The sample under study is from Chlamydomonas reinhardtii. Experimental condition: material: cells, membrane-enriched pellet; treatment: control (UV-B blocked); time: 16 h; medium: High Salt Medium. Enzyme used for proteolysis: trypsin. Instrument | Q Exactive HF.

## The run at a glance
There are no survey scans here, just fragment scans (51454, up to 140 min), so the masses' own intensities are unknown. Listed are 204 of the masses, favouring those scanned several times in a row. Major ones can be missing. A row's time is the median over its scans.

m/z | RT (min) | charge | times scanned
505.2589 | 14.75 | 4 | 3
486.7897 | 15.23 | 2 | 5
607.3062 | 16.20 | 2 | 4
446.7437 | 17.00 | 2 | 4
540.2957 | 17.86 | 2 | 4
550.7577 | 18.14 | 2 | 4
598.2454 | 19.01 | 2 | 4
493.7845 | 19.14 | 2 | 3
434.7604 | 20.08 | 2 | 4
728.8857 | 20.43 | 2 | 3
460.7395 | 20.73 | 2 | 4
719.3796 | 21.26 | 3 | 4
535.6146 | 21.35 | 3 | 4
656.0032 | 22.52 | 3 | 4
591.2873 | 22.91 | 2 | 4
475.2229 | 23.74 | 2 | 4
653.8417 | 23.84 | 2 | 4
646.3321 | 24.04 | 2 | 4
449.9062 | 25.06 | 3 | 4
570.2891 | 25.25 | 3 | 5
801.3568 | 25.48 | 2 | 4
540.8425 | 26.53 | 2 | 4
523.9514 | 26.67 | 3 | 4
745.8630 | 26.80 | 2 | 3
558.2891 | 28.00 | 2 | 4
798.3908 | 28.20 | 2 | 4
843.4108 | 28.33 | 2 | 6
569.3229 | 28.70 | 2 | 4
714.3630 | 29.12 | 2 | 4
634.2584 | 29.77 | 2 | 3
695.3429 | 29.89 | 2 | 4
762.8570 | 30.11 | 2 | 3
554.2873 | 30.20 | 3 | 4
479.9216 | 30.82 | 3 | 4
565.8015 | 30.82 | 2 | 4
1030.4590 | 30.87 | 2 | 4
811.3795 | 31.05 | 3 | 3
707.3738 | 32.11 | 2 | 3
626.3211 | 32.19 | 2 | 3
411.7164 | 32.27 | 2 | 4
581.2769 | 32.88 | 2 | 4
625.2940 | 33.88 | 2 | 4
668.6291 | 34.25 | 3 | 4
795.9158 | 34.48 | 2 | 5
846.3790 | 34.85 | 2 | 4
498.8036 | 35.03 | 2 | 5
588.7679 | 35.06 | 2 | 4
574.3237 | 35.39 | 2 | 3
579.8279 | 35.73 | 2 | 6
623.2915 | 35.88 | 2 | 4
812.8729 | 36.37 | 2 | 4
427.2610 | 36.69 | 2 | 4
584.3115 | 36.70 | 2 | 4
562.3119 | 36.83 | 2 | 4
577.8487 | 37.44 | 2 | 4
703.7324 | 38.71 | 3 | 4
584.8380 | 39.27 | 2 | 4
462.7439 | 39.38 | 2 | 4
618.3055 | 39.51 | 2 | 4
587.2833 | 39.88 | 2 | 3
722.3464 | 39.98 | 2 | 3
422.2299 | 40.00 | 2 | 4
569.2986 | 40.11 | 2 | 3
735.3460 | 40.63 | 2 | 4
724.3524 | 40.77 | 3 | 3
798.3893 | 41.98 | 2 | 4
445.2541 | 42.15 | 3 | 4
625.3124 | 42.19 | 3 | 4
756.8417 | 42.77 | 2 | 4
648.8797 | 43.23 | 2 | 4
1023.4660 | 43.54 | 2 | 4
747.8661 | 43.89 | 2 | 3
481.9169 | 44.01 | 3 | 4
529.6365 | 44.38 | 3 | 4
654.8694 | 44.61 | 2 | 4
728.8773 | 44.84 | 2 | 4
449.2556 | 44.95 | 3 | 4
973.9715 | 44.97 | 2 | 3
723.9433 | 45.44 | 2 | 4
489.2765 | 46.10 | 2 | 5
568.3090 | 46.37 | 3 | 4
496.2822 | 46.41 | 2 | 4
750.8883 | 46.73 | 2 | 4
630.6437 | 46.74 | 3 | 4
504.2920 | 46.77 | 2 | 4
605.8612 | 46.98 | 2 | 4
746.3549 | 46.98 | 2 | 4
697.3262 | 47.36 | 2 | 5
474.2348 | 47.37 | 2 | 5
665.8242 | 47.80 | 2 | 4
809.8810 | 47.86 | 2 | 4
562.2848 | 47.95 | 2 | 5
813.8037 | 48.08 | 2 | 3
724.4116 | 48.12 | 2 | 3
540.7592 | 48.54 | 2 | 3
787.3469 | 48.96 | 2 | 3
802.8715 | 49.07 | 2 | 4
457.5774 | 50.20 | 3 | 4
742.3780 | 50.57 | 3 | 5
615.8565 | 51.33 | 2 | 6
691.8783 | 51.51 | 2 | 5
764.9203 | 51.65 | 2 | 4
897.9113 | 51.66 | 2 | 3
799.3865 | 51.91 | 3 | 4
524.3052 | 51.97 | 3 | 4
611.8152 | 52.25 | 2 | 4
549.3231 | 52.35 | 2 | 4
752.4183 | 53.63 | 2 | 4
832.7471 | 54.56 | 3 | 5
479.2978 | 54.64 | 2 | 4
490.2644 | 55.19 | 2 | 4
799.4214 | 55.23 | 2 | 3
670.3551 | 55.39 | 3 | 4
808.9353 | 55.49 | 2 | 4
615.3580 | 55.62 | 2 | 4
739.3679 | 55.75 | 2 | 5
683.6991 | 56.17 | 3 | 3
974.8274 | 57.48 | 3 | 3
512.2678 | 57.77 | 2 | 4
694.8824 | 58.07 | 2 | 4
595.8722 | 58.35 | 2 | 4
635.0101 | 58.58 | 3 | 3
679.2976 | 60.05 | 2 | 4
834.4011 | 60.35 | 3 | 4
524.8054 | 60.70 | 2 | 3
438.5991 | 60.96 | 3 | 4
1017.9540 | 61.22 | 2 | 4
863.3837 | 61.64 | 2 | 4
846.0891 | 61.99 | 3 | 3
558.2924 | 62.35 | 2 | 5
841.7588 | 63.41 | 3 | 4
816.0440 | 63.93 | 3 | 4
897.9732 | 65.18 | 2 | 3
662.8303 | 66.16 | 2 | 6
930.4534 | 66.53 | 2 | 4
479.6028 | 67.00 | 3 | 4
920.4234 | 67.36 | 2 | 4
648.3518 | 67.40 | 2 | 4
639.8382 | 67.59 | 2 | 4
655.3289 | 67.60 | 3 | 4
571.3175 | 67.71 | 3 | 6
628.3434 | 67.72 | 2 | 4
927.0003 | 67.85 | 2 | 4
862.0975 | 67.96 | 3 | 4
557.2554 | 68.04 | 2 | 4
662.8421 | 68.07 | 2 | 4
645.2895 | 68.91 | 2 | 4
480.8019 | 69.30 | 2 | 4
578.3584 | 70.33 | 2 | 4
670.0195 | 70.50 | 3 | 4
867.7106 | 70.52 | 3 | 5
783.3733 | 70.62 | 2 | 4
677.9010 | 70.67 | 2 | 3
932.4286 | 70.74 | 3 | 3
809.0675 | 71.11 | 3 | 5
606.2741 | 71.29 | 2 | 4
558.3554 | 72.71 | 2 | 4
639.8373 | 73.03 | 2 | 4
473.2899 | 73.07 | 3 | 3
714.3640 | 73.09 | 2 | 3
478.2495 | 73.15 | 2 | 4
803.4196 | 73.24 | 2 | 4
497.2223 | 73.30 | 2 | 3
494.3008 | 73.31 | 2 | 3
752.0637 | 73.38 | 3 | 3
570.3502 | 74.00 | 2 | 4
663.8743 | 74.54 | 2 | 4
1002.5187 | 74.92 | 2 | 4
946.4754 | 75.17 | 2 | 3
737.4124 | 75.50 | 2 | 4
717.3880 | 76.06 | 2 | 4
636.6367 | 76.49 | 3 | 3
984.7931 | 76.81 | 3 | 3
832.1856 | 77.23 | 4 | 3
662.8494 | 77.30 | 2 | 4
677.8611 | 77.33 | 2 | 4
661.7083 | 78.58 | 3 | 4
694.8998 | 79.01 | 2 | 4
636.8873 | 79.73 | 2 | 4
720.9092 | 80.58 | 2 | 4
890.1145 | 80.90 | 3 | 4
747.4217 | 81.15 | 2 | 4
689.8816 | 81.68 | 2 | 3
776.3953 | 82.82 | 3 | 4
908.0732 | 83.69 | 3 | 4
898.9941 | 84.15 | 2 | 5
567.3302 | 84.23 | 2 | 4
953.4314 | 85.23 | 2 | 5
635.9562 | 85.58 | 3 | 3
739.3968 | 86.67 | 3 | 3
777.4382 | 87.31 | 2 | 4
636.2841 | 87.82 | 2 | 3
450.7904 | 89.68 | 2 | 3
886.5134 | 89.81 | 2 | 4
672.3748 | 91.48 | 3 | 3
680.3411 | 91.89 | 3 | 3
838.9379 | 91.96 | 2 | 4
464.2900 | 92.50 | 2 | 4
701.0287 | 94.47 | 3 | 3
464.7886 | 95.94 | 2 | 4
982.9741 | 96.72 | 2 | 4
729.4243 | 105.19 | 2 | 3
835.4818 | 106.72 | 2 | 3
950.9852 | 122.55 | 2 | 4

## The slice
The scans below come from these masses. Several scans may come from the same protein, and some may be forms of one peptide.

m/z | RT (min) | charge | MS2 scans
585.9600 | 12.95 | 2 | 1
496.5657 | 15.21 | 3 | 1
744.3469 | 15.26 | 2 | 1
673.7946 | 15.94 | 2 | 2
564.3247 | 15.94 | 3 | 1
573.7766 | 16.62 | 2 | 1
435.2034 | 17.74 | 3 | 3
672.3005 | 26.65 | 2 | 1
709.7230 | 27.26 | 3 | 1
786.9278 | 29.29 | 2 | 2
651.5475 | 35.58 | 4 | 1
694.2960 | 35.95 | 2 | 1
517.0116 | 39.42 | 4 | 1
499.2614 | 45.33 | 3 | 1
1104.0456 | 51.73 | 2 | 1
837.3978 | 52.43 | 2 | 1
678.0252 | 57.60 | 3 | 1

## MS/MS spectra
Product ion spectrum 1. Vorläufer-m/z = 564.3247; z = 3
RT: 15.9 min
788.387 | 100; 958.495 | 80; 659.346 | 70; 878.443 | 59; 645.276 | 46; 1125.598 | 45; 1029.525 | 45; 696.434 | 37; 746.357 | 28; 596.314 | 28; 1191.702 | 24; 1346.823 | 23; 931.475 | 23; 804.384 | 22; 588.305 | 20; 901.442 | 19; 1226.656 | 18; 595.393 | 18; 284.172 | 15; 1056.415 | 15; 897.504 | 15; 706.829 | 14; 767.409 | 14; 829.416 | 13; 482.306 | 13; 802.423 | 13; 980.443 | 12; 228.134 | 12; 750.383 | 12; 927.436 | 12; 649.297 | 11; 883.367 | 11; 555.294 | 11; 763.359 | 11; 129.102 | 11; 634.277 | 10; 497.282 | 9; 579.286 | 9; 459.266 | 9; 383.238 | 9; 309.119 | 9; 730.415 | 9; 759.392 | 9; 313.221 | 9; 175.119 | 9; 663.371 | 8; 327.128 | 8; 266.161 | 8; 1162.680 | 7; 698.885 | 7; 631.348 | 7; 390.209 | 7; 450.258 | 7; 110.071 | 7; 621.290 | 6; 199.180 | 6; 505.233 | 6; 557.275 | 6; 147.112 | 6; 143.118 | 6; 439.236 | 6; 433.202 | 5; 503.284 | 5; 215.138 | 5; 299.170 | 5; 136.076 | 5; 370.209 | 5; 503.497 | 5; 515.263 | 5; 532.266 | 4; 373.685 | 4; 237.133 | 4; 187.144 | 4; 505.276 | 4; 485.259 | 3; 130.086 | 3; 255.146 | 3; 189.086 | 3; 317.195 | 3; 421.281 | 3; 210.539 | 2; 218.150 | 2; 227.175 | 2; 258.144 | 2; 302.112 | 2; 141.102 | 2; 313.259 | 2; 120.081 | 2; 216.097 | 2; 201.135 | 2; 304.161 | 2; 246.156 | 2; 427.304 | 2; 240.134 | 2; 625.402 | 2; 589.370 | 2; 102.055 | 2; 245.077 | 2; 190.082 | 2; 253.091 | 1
Annotation:
147.112 → y1 +K
284.172 → y2 +H
383.238 → y3 +V
482.306 → y4 +V
595.393 → y5 +I
696.434 → y6 +T
1346.823 → y12
129.102 → y1-18
130.086 → y1-17
266.161 → y2-18
327.128 → b3-18
596.314 → b5-18
750.383 → b7-18
878.443 → b8-18
102.055 → a1
189.086 → a2
110.071 → H immonium
Assignment: ESQLRPGQVTIVVHK
Match confidence: very strong, 99%

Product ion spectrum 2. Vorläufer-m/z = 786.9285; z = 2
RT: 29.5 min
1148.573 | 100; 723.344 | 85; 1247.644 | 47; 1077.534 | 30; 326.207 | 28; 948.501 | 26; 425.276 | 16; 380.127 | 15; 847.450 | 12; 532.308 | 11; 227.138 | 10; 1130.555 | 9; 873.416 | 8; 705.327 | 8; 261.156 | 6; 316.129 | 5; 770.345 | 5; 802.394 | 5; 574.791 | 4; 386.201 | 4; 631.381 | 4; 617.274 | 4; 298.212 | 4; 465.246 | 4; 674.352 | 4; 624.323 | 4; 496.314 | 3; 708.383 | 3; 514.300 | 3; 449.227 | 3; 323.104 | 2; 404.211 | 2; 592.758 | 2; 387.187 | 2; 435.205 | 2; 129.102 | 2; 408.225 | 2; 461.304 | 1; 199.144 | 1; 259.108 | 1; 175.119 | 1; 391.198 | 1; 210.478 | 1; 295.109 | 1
Annotation:
404.211 → y3 +QEK
532.308 → y4 +K
631.381 → y5 +V
847.450 → y7 +SE
948.501 → y8 +T
1077.534 → y9 +E
1148.573 → y10 +A
574.791 → y10^2
1247.644 → y11 +V
624.323 → y11^2
227.138 → b2 +[+27.9949]-VV
326.207 → b3 +V
425.276 → b4 +V
496.314 → b5 +A
129.102 → y1-18
386.201 → y3-18
387.187 → y3-17
514.300 → y4-18
1130.555 → y10-18
708.383 → b7-18
199.144 → a2
298.212 → a3
Assignment: [+27.9949]-VVVVAETSEVKQEK
Match confidence: strong, 85%

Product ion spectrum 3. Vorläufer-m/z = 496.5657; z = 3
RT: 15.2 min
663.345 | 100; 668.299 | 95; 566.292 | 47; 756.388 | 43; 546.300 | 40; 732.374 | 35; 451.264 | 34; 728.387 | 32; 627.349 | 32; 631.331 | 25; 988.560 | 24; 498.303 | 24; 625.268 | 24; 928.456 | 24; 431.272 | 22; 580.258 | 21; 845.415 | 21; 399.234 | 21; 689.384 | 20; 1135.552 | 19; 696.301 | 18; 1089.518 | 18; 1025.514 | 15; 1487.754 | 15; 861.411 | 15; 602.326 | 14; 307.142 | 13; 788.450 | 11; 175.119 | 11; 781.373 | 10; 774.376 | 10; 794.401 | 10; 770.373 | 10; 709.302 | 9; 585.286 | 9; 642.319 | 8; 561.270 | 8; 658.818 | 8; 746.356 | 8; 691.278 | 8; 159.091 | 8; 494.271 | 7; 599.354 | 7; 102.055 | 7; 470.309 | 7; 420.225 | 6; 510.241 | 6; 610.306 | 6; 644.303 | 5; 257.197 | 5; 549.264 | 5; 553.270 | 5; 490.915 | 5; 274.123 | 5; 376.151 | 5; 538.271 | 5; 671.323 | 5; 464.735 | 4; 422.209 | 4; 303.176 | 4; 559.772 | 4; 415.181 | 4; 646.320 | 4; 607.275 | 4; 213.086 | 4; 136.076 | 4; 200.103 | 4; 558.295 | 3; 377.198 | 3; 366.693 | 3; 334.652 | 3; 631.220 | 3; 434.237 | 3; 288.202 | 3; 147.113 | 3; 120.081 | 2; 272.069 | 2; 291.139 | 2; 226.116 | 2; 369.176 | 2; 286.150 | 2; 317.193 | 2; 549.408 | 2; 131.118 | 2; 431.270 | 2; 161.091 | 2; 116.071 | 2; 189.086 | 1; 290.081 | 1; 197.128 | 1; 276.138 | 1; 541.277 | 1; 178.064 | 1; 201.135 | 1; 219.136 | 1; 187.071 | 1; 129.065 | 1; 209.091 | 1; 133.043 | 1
Annotation:
175.119 → y1 +R
288.202 → y2 +L
451.264 → y3 +Y
566.292 → y4 +D
663.345 → y5 +P
276.138 → b2 +KM[+15.9949]
510.241 → b4 +YA
625.268 → b5 +D
696.301 → b6 +A
434.237 → y3-17
549.264 → y4-17
646.320 → y5-17
774.376 → y6-18
845.415 → y7-18
561.270 → b5-64
376.151 → int(PDY)
102.055 → E immonium
136.076 → Y immonium
Assignment: KM[+15.9949]YADAEPDYLR
Match confidence: very strong, 99%

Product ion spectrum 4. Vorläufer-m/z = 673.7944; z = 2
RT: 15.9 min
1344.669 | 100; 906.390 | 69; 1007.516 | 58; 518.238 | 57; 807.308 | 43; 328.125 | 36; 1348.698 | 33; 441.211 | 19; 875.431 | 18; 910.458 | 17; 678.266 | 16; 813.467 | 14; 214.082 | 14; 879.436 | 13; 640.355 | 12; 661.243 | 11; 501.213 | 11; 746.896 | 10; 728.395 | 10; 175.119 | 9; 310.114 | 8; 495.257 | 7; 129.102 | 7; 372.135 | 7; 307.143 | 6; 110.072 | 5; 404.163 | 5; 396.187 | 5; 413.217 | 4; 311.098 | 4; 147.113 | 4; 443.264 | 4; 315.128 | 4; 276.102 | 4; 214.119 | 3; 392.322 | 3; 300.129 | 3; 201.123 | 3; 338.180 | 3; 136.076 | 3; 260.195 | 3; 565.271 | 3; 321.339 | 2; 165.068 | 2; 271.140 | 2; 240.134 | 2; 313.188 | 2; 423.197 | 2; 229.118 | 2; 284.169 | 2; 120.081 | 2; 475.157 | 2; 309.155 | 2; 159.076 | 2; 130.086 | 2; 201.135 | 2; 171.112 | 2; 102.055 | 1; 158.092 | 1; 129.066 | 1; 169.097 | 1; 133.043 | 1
Annotation:
147.113 → y1 +K
307.143 → y2 +C[+57.0215]
518.238 → y4 +PN
678.266 → y5 +C[+57.0215]
807.308 → y6 +E
404.163 → y6^2
906.390 → y7 +V
214.082 → b2 +[+27.9949]-GQ
328.125 → b3 +N
441.211 → b4 +L
129.102 → y1-18
130.086 → y1-17
501.213 → y4-17
661.243 → y5-17
310.114 → b3-18
311.098 → b3-17
423.197 → b4-18
300.129 → a3
413.217 → a4
201.123 → int(VE-28)
229.118 → int(VE)
372.135 → int(C[+57.0215]PN)
102.055 → E immonium
133.043 → C(cam) immonium
Assignment: [+27.9949]-GQNLVEC[+57.0215]PNC[+57.0215]K
Match confidence: strong, 85%

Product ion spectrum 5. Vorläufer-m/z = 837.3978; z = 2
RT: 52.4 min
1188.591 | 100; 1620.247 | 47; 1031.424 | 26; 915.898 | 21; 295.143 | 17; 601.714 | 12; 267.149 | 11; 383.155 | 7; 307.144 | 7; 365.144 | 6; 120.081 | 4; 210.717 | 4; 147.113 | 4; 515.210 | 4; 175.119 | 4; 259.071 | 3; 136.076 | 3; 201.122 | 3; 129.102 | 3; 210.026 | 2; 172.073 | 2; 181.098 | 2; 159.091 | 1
Annotation: nothing assigned
Assignment: no peptide assigned

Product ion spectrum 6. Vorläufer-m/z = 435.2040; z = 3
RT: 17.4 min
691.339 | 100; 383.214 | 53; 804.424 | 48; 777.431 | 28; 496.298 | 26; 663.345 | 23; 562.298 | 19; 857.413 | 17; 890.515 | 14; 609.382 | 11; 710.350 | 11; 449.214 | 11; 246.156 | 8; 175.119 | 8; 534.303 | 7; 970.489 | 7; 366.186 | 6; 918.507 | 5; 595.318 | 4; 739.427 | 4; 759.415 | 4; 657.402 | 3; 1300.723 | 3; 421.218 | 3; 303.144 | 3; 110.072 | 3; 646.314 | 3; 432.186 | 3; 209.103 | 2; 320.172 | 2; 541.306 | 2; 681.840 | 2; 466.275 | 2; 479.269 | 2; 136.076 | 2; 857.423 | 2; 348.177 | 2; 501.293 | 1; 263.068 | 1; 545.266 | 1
Annotation:
175.119 → y1 +R
466.275 → y3 +YK
595.318 → y4 +E
710.350 → y5 +D
857.413 → y6 +F
970.489 → y7 +I
136.076 → Y immonium
Assignment: ADM[+15.9949]IFDEYKR
Match confidence: strong, 90%
Probably mixed in: YRELELIHAR/3 at m/z 433.91, with y2 246.156, b2 320.172, y3 383.214, b3 449.214, y4 496.298, b4 562.298, y5 609.382, b5 691.339, b6 804.424

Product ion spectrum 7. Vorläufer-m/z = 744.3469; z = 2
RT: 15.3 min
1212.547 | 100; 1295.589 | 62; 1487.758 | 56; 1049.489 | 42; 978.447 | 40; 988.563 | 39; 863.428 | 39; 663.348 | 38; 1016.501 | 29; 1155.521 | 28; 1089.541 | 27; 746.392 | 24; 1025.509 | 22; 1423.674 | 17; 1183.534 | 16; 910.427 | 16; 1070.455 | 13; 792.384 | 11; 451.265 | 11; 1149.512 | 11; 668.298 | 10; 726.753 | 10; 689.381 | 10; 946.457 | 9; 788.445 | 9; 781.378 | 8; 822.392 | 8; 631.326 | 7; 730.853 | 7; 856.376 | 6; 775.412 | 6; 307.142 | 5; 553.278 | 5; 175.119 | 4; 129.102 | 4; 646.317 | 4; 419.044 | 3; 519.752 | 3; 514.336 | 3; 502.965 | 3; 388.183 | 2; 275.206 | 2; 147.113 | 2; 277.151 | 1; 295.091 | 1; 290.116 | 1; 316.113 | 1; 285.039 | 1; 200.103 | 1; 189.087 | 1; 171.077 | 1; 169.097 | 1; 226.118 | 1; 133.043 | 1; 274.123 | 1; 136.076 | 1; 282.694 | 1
Same neutral mass as scan 3, at another charge and at about the same time. The peaks in common include that scan's y1, y3 and y5.
Annotation:
175.119 → y1 +R
451.265 → y3 +YL
663.348 → y5 +PD
792.384 → y6 +E
863.428 → y7 +A
978.447 → y8 +D
1049.489 → y9 +A
1212.547 → y10 +Y
646.317 → y5-17
388.183 → y6-17^2
1295.589 → y11-64
316.113 → int(DAE)
136.076 → Y immonium
Assignment: KM[+15.9949]YADAEPDYLR
Match confidence: very strong, 99%

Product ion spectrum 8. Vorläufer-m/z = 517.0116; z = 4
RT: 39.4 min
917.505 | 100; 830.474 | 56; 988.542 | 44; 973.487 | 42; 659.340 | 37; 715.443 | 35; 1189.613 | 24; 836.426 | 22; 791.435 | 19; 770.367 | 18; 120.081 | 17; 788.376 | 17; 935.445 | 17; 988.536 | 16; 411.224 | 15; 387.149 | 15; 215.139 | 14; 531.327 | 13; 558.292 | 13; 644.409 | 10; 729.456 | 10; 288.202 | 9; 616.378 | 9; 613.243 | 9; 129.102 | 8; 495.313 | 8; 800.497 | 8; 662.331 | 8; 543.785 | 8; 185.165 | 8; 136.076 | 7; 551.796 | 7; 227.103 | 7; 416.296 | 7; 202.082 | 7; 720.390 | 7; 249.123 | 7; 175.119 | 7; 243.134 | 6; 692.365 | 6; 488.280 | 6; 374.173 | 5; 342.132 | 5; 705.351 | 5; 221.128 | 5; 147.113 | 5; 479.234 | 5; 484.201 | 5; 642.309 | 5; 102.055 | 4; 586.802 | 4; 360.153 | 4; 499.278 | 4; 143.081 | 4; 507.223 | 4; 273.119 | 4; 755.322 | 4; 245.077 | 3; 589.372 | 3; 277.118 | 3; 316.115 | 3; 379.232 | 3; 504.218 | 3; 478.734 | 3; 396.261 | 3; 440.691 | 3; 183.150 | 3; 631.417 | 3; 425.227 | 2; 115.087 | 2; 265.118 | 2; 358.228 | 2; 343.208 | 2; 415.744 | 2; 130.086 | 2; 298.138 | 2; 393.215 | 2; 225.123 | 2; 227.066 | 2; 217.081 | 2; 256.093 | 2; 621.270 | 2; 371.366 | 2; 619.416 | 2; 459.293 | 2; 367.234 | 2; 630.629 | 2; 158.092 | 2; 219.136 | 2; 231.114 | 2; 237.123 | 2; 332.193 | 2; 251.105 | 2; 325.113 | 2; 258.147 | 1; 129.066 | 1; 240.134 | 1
Annotation:
175.119 → y1 +R
288.202 → y2 +L
488.280 → y4 +AE
616.378 → y5 +K
729.456 → y6 +L
800.497 → y7 +A
396.261 → b4
158.092 → y1-17
379.232 → b4-17
102.055 → E immonium
136.076 → Y immonium
Assignment: GKPIMTDEDYDALKAELR
Match confidence: strong, 90%

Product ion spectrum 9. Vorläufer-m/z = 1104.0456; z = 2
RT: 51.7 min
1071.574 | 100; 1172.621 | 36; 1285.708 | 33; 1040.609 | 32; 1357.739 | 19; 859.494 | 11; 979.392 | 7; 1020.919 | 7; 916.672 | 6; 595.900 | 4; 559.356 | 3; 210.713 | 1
Annotation:
559.356 → y5
859.494 → y9
1071.574 → y11 +PD
1172.621 → y12 +T
1285.708 → y13 +L
Assignment: VYTDGDEAALTPDVGGSGTLLR
Match confidence: weak, 60%

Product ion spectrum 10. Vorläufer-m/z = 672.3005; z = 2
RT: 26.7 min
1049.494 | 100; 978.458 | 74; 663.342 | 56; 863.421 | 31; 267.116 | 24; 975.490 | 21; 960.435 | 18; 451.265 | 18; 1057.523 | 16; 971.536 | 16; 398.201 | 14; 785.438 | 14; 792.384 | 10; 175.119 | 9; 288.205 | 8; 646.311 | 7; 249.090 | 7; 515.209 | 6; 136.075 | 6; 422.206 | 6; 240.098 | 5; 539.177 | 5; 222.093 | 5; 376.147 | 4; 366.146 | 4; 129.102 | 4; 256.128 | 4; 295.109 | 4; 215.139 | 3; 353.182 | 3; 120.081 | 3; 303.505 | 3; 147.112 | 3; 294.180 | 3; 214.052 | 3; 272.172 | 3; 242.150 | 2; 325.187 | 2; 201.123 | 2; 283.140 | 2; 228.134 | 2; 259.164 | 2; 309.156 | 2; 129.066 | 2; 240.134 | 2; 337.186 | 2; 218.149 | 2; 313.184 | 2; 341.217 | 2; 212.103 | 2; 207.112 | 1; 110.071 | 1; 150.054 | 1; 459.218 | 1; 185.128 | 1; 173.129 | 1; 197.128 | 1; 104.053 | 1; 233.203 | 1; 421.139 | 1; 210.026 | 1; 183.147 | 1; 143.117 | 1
Against scan 3, this peptide measures about 144.09 Da lighter. Recurring here: that scan's y1, y2, y3 and y5. Shifted by that mass: scan 3's b4 to 366.146 (b3 here).
Annotation:
175.119 → y1 +R
288.205 → y2 +L
451.265 → y3 +Y
663.342 → y5 +PD
792.384 → y6 +E
863.421 → y7 +A
978.458 → y8 +D
1049.494 → y9 +A
295.109 → b2 +MY
366.146 → b3 +A
646.311 → y5-17
960.435 → y8-18
267.116 → a2
376.147 → int(PDY)
104.053 → M immonium
136.075 → Y immonium
Assignment: MYADAEPDYLR
Match confidence: very strong, 99%

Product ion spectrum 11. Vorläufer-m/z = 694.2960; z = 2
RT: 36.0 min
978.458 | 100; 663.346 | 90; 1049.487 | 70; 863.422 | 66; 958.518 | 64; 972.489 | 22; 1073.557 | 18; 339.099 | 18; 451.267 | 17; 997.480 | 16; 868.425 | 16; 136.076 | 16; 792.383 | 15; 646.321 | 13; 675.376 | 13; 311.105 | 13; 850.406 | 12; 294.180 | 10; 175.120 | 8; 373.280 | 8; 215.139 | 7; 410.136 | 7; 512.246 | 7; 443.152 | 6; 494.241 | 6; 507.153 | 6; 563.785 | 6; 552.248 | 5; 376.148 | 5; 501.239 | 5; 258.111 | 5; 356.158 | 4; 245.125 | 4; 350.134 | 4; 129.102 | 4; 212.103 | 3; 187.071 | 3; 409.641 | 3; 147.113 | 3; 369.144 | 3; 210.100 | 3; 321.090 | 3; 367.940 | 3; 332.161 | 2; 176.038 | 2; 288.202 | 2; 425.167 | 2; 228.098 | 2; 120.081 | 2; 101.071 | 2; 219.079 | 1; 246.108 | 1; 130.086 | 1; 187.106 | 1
Relative to scan 10, this peptide measures about 43.99 Da heavier. Shared peaks include scan 10's y1, y2, y3, y5, y6, y7, y8 and y9. Shifted by that mass: scan 10's b2 to 339.099, b3 to 410.136.
Annotation:
175.120 → y1 +R
288.202 → y2 +L
451.267 → y3 +Y
663.346 → y5 +PD
792.383 → y6 +E
863.422 → y7 +A
978.458 → y8 +D
1049.487 → y9 +A
176.038 → b1 +[+27.9949]-M[+15.9949]
339.099 → b2 +Y
410.136 → b3 +A
646.321 → y5-17
321.090 → b2-18
507.153 → b4-18
311.105 → a2
187.071 → int(AD)
350.134 → int(YAD)
376.148 → int(PDY)
136.076 → Y immonium
Assignment: [+27.9949]-M[+15.9949]YADAEPDYLR
Match confidence: strong, 85%

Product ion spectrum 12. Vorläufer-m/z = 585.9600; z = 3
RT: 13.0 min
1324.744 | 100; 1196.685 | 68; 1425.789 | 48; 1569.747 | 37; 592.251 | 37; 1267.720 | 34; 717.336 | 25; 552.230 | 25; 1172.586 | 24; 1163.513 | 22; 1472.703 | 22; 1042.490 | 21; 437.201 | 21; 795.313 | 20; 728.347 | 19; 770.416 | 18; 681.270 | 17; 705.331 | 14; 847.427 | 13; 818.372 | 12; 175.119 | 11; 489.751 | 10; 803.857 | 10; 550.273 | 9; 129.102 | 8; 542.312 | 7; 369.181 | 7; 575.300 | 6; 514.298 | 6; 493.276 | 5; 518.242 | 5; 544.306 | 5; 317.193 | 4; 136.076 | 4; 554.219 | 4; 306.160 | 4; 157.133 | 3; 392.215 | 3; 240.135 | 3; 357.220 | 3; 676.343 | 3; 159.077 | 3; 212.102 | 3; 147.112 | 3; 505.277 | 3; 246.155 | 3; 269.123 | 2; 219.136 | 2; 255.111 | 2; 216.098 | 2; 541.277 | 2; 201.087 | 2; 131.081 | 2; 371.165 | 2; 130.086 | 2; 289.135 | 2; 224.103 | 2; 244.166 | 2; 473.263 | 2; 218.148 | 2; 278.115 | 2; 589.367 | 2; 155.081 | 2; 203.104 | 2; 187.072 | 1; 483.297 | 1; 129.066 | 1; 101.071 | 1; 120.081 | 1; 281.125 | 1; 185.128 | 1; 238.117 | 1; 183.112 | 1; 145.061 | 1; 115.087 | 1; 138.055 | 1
Annotation:
175.119 → y1 +R
246.155 → y2 +A
317.193 → y3 +A
592.251 → y5 +C[+57.0215]D
705.331 → y6 +L
1569.747 → y14
185.128 → b2 +AL
493.276 → b5 +PPN
157.133 → a2
101.071 → Q immonium
Assignment: ALPPNKNADQLC[+57.0215]DAAR isolated at M+2
Match confidence: strong, 95%

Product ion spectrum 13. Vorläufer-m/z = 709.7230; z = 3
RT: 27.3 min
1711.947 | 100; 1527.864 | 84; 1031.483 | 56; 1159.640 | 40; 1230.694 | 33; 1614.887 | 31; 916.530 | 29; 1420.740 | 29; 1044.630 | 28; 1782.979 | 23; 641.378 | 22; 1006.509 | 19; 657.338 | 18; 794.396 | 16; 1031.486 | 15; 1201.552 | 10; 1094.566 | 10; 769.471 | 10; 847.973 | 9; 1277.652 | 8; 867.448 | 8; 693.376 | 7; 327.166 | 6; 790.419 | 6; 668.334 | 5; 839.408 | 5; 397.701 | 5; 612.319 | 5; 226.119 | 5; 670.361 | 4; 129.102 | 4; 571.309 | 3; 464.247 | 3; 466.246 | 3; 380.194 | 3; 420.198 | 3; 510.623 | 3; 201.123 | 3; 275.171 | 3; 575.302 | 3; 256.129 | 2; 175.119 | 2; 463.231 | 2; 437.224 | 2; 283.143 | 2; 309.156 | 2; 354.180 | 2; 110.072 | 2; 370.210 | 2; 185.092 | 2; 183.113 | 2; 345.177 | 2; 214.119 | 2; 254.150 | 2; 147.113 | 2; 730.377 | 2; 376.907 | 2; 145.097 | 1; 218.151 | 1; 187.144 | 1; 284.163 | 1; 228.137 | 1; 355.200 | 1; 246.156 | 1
Annotation:
175.119 → y1 +R
246.156 → y2 +A
641.378 → y6
769.471 → y7 +K
916.530 → y8 +F
1044.630 → y9 +K
1159.640 → y10 +D
1230.694 → y11 +A
1527.864 → y14 +PSL
1614.887 → y15 +S
1711.947 → y16 +P
1782.979 → y17 +A
345.177 → b4
847.973 → y16-17^2
226.119 → b3-18
327.166 → b4-18
145.097 → a2
183.113 → int(SL-18)
185.092 → int(PS)
201.123 → int(SL)
256.129 → int(APS)
370.210 → int(NAIA)
Assignment: ATATAPSPSLADKFKPNAIAR
Match confidence: very strong, 99%

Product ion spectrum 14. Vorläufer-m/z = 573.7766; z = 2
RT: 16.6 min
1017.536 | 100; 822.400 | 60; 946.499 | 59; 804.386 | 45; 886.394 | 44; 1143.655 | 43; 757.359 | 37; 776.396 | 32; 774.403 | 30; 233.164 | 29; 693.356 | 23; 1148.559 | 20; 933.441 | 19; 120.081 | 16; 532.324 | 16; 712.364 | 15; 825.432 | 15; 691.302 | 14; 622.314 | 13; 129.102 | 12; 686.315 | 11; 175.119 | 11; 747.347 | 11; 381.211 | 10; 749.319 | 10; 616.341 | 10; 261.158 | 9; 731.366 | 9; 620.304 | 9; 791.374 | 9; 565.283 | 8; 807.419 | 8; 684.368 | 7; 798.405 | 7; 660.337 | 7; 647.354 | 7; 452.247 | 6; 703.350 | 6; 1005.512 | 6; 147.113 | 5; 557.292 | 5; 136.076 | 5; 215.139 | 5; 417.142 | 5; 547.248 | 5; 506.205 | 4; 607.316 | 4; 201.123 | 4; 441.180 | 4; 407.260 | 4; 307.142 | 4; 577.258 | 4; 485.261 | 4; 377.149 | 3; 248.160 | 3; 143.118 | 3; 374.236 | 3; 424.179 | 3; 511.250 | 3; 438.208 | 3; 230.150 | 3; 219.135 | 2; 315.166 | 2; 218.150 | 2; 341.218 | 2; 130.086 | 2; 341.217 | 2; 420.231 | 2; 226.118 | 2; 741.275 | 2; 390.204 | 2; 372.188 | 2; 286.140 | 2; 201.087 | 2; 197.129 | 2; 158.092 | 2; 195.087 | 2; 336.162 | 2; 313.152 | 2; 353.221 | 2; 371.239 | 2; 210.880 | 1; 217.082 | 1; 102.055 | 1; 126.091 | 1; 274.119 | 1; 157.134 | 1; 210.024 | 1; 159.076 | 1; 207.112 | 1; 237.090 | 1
Annotation:
147.113 → y1 +K
218.150 → y2 +A
381.211 → y3 +Y
452.247 → y4 +A
686.315 → y6 +SM[+15.9949]
757.359 → y7 +A
886.394 → y8 +E
261.158 → b2 +FL
390.204 → b3 +E
129.102 → y1-18
130.086 → y1-17
201.123 → y2-17
622.314 → y6-64
693.356 → y7-64
822.400 → y8-64
372.188 → b3-18
233.164 → a2
102.055 → E immonium
120.081 → F immonium
136.076 → Y immonium
Assignment: FLEASM[+15.9949]AYAK
Match confidence: very strong, 99%

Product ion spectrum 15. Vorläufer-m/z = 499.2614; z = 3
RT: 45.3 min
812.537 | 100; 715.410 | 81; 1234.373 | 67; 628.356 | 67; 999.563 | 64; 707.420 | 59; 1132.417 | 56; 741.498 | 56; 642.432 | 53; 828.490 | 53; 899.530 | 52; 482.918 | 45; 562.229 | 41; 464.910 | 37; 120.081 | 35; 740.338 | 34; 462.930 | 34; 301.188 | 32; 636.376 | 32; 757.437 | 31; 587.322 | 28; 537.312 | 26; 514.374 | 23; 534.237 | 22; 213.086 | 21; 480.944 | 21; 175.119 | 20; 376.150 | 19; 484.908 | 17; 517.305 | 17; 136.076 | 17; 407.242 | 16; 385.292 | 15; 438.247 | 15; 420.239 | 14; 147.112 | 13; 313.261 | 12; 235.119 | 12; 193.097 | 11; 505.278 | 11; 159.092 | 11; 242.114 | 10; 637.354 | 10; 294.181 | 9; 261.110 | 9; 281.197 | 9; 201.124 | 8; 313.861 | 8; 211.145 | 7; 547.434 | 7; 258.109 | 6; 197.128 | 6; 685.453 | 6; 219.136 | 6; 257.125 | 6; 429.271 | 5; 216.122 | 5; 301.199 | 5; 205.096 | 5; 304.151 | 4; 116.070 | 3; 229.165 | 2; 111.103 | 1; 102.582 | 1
Annotation:
147.112 → y1 +K
301.188 → y3 +PG
438.247 → y4 +H
537.312 → y5 +V
636.376 → y6 +V
707.420 → y7 +A
136.076 → Y immonium
159.092 → W immonium
Assignment: GAPDYWVAVVHPGK
Match confidence: strong, 90%

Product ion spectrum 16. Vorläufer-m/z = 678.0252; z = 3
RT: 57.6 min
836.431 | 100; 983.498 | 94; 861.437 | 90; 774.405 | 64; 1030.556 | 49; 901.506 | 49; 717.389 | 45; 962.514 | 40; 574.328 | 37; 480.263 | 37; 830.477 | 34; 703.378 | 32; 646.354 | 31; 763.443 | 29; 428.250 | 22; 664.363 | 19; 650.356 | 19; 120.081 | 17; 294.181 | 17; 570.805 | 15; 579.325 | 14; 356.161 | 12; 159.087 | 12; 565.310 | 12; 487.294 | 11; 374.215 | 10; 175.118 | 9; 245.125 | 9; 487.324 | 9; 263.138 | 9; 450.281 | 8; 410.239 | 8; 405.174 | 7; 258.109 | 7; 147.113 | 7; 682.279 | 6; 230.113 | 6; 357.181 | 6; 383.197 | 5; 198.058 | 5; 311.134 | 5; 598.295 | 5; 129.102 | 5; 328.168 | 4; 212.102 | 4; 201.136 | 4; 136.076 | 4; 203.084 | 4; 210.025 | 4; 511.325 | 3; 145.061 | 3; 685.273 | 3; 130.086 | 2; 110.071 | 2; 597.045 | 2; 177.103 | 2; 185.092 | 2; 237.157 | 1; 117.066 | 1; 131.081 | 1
Annotation:
175.118 → y1 +R
374.215 → y3 +AQ
487.294 → y4 +L
574.328 → y5 +S
703.378 → y6 +E
774.405 → y7 +A
861.437 → y8 +S
565.310 → b6
763.443 → b8 +VV
357.181 → y3-17
110.071 → H immonium
120.081 → F immonium
Assignment: IGAVHSVVFGGFSAESLAQR
Match confidence: strong, 90%

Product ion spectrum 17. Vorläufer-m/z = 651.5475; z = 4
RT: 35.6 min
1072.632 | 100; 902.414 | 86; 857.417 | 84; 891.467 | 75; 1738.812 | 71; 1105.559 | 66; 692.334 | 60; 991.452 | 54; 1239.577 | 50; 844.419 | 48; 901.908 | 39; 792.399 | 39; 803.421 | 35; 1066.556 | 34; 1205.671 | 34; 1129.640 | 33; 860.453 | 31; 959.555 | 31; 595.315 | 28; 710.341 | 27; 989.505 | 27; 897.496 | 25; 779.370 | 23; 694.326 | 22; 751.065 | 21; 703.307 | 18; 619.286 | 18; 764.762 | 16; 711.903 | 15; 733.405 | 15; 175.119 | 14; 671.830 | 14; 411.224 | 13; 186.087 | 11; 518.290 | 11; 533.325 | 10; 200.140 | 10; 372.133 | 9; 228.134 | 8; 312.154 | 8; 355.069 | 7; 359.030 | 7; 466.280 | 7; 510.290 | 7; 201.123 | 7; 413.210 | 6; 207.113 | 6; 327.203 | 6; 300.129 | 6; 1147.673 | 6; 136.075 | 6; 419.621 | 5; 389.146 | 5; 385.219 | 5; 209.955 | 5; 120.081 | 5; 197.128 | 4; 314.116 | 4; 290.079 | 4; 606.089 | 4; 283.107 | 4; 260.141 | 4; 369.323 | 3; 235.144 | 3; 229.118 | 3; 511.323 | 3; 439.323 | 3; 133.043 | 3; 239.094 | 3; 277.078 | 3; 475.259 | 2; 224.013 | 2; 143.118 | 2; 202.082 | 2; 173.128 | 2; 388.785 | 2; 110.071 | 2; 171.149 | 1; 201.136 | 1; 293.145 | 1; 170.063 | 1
Compared with scan 6, this peptide measures about 1299.57 Da heavier. Recurring here: that scan's y1, y3, y4, y5 and y6.
Annotation:
175.119 → y1 +R
466.280 → y3 +YK
595.315 → y4 +E
710.341 → y5 +D
857.417 → y6 +F
901.908 → y14^2
186.087 → b2 +GQ
300.129 → b3 +N
413.210 → b4 +L
692.334 → y5-18
1738.812 → y14-64
283.107 → b3-17
385.219 → a4
120.081 → F immonium
133.043 → C(cam) immonium
136.075 → Y immonium
Assignment: GQNLVEC[+57.0215]PNC[+57.0215]KADM[+15.9949]IFDEYKR
Match confidence: strong, 90%

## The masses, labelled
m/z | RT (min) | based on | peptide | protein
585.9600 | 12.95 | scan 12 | ALPPNKNADQLC[+57.0215]DAAR isolated at M+2 | CHLREDRAFT_174358
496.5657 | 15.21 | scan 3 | KM[+15.9949]YADAEPDYLR | Uncharacterized protein (A8ITK6)
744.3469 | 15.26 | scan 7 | KM[+15.9949]YADAEPDYLR | Uncharacterized protein (A8ITK6)
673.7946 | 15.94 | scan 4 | [+27.9949]-GQNLVEC[+57.0215]PNC[+57.0215]K | Uncharacterized protein (A8ITK6)
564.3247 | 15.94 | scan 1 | ESQLRPGQVTIVVHK | CHLREDRAFT_174358
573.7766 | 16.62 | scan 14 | FLEASM[+15.9949]AYAK | Uncharacterized protein (A8ITK6)
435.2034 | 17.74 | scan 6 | ADM[+15.9949]IFDEYKR | Uncharacterized protein (A8ITK6)
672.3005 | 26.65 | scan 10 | MYADAEPDYLR | Uncharacterized protein (A8ITK6)
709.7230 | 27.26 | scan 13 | ATATAPSPSLADKFKPNAIAR | PORA
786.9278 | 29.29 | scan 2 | [+27.9949]-VVVVAETSEVKQEK | Uncharacterized protein (A8ITK6)
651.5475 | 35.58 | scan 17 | GQNLVEC[+57.0215]PNC[+57.0215]KADM[+15.9949]IFDEYKR | Uncharacterized protein (A8ITK6)
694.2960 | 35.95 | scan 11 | [+27.9949]-M[+15.9949]YADAEPDYLR | Uncharacterized protein (A8ITK6)
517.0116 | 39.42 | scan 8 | GKPIMTDEDYDALKAELR | Uncharacterized protein (A8ITK6)
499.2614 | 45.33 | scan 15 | GAPDYWVAVVHPGK | rpl16
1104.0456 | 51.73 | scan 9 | VYTDGDEAALTPDVGGSGTLLR (uncertain) | Isopropylmalate dehydrogenase-like domain-containing protein (A8J6V1), if the peptide is right
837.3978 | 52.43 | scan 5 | unassigned | -
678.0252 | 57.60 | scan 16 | IGAVHSVVFGGFSAESLAQR | acetate--CoA ligase (A8JCQ8)

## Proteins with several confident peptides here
- Scans 1 and 12: 2 peptides of 1-acyl-sn-glycerol-3-phosphate acyltransferase CHLREDRAFT_174358 (CHLREDRAFT_174358, A8J0J0). These scans cover residues 279-309 of its 332 residues.
- Scans 2, 3, 4, 6, 7, 8, 10, 11, 14 and 17: 8 peptides of Uncharacterized protein (CHLRE_07g340200v5, A8ITK6). These scans cover residues 127-154, 173-184 and 278-312 of its 333 residues.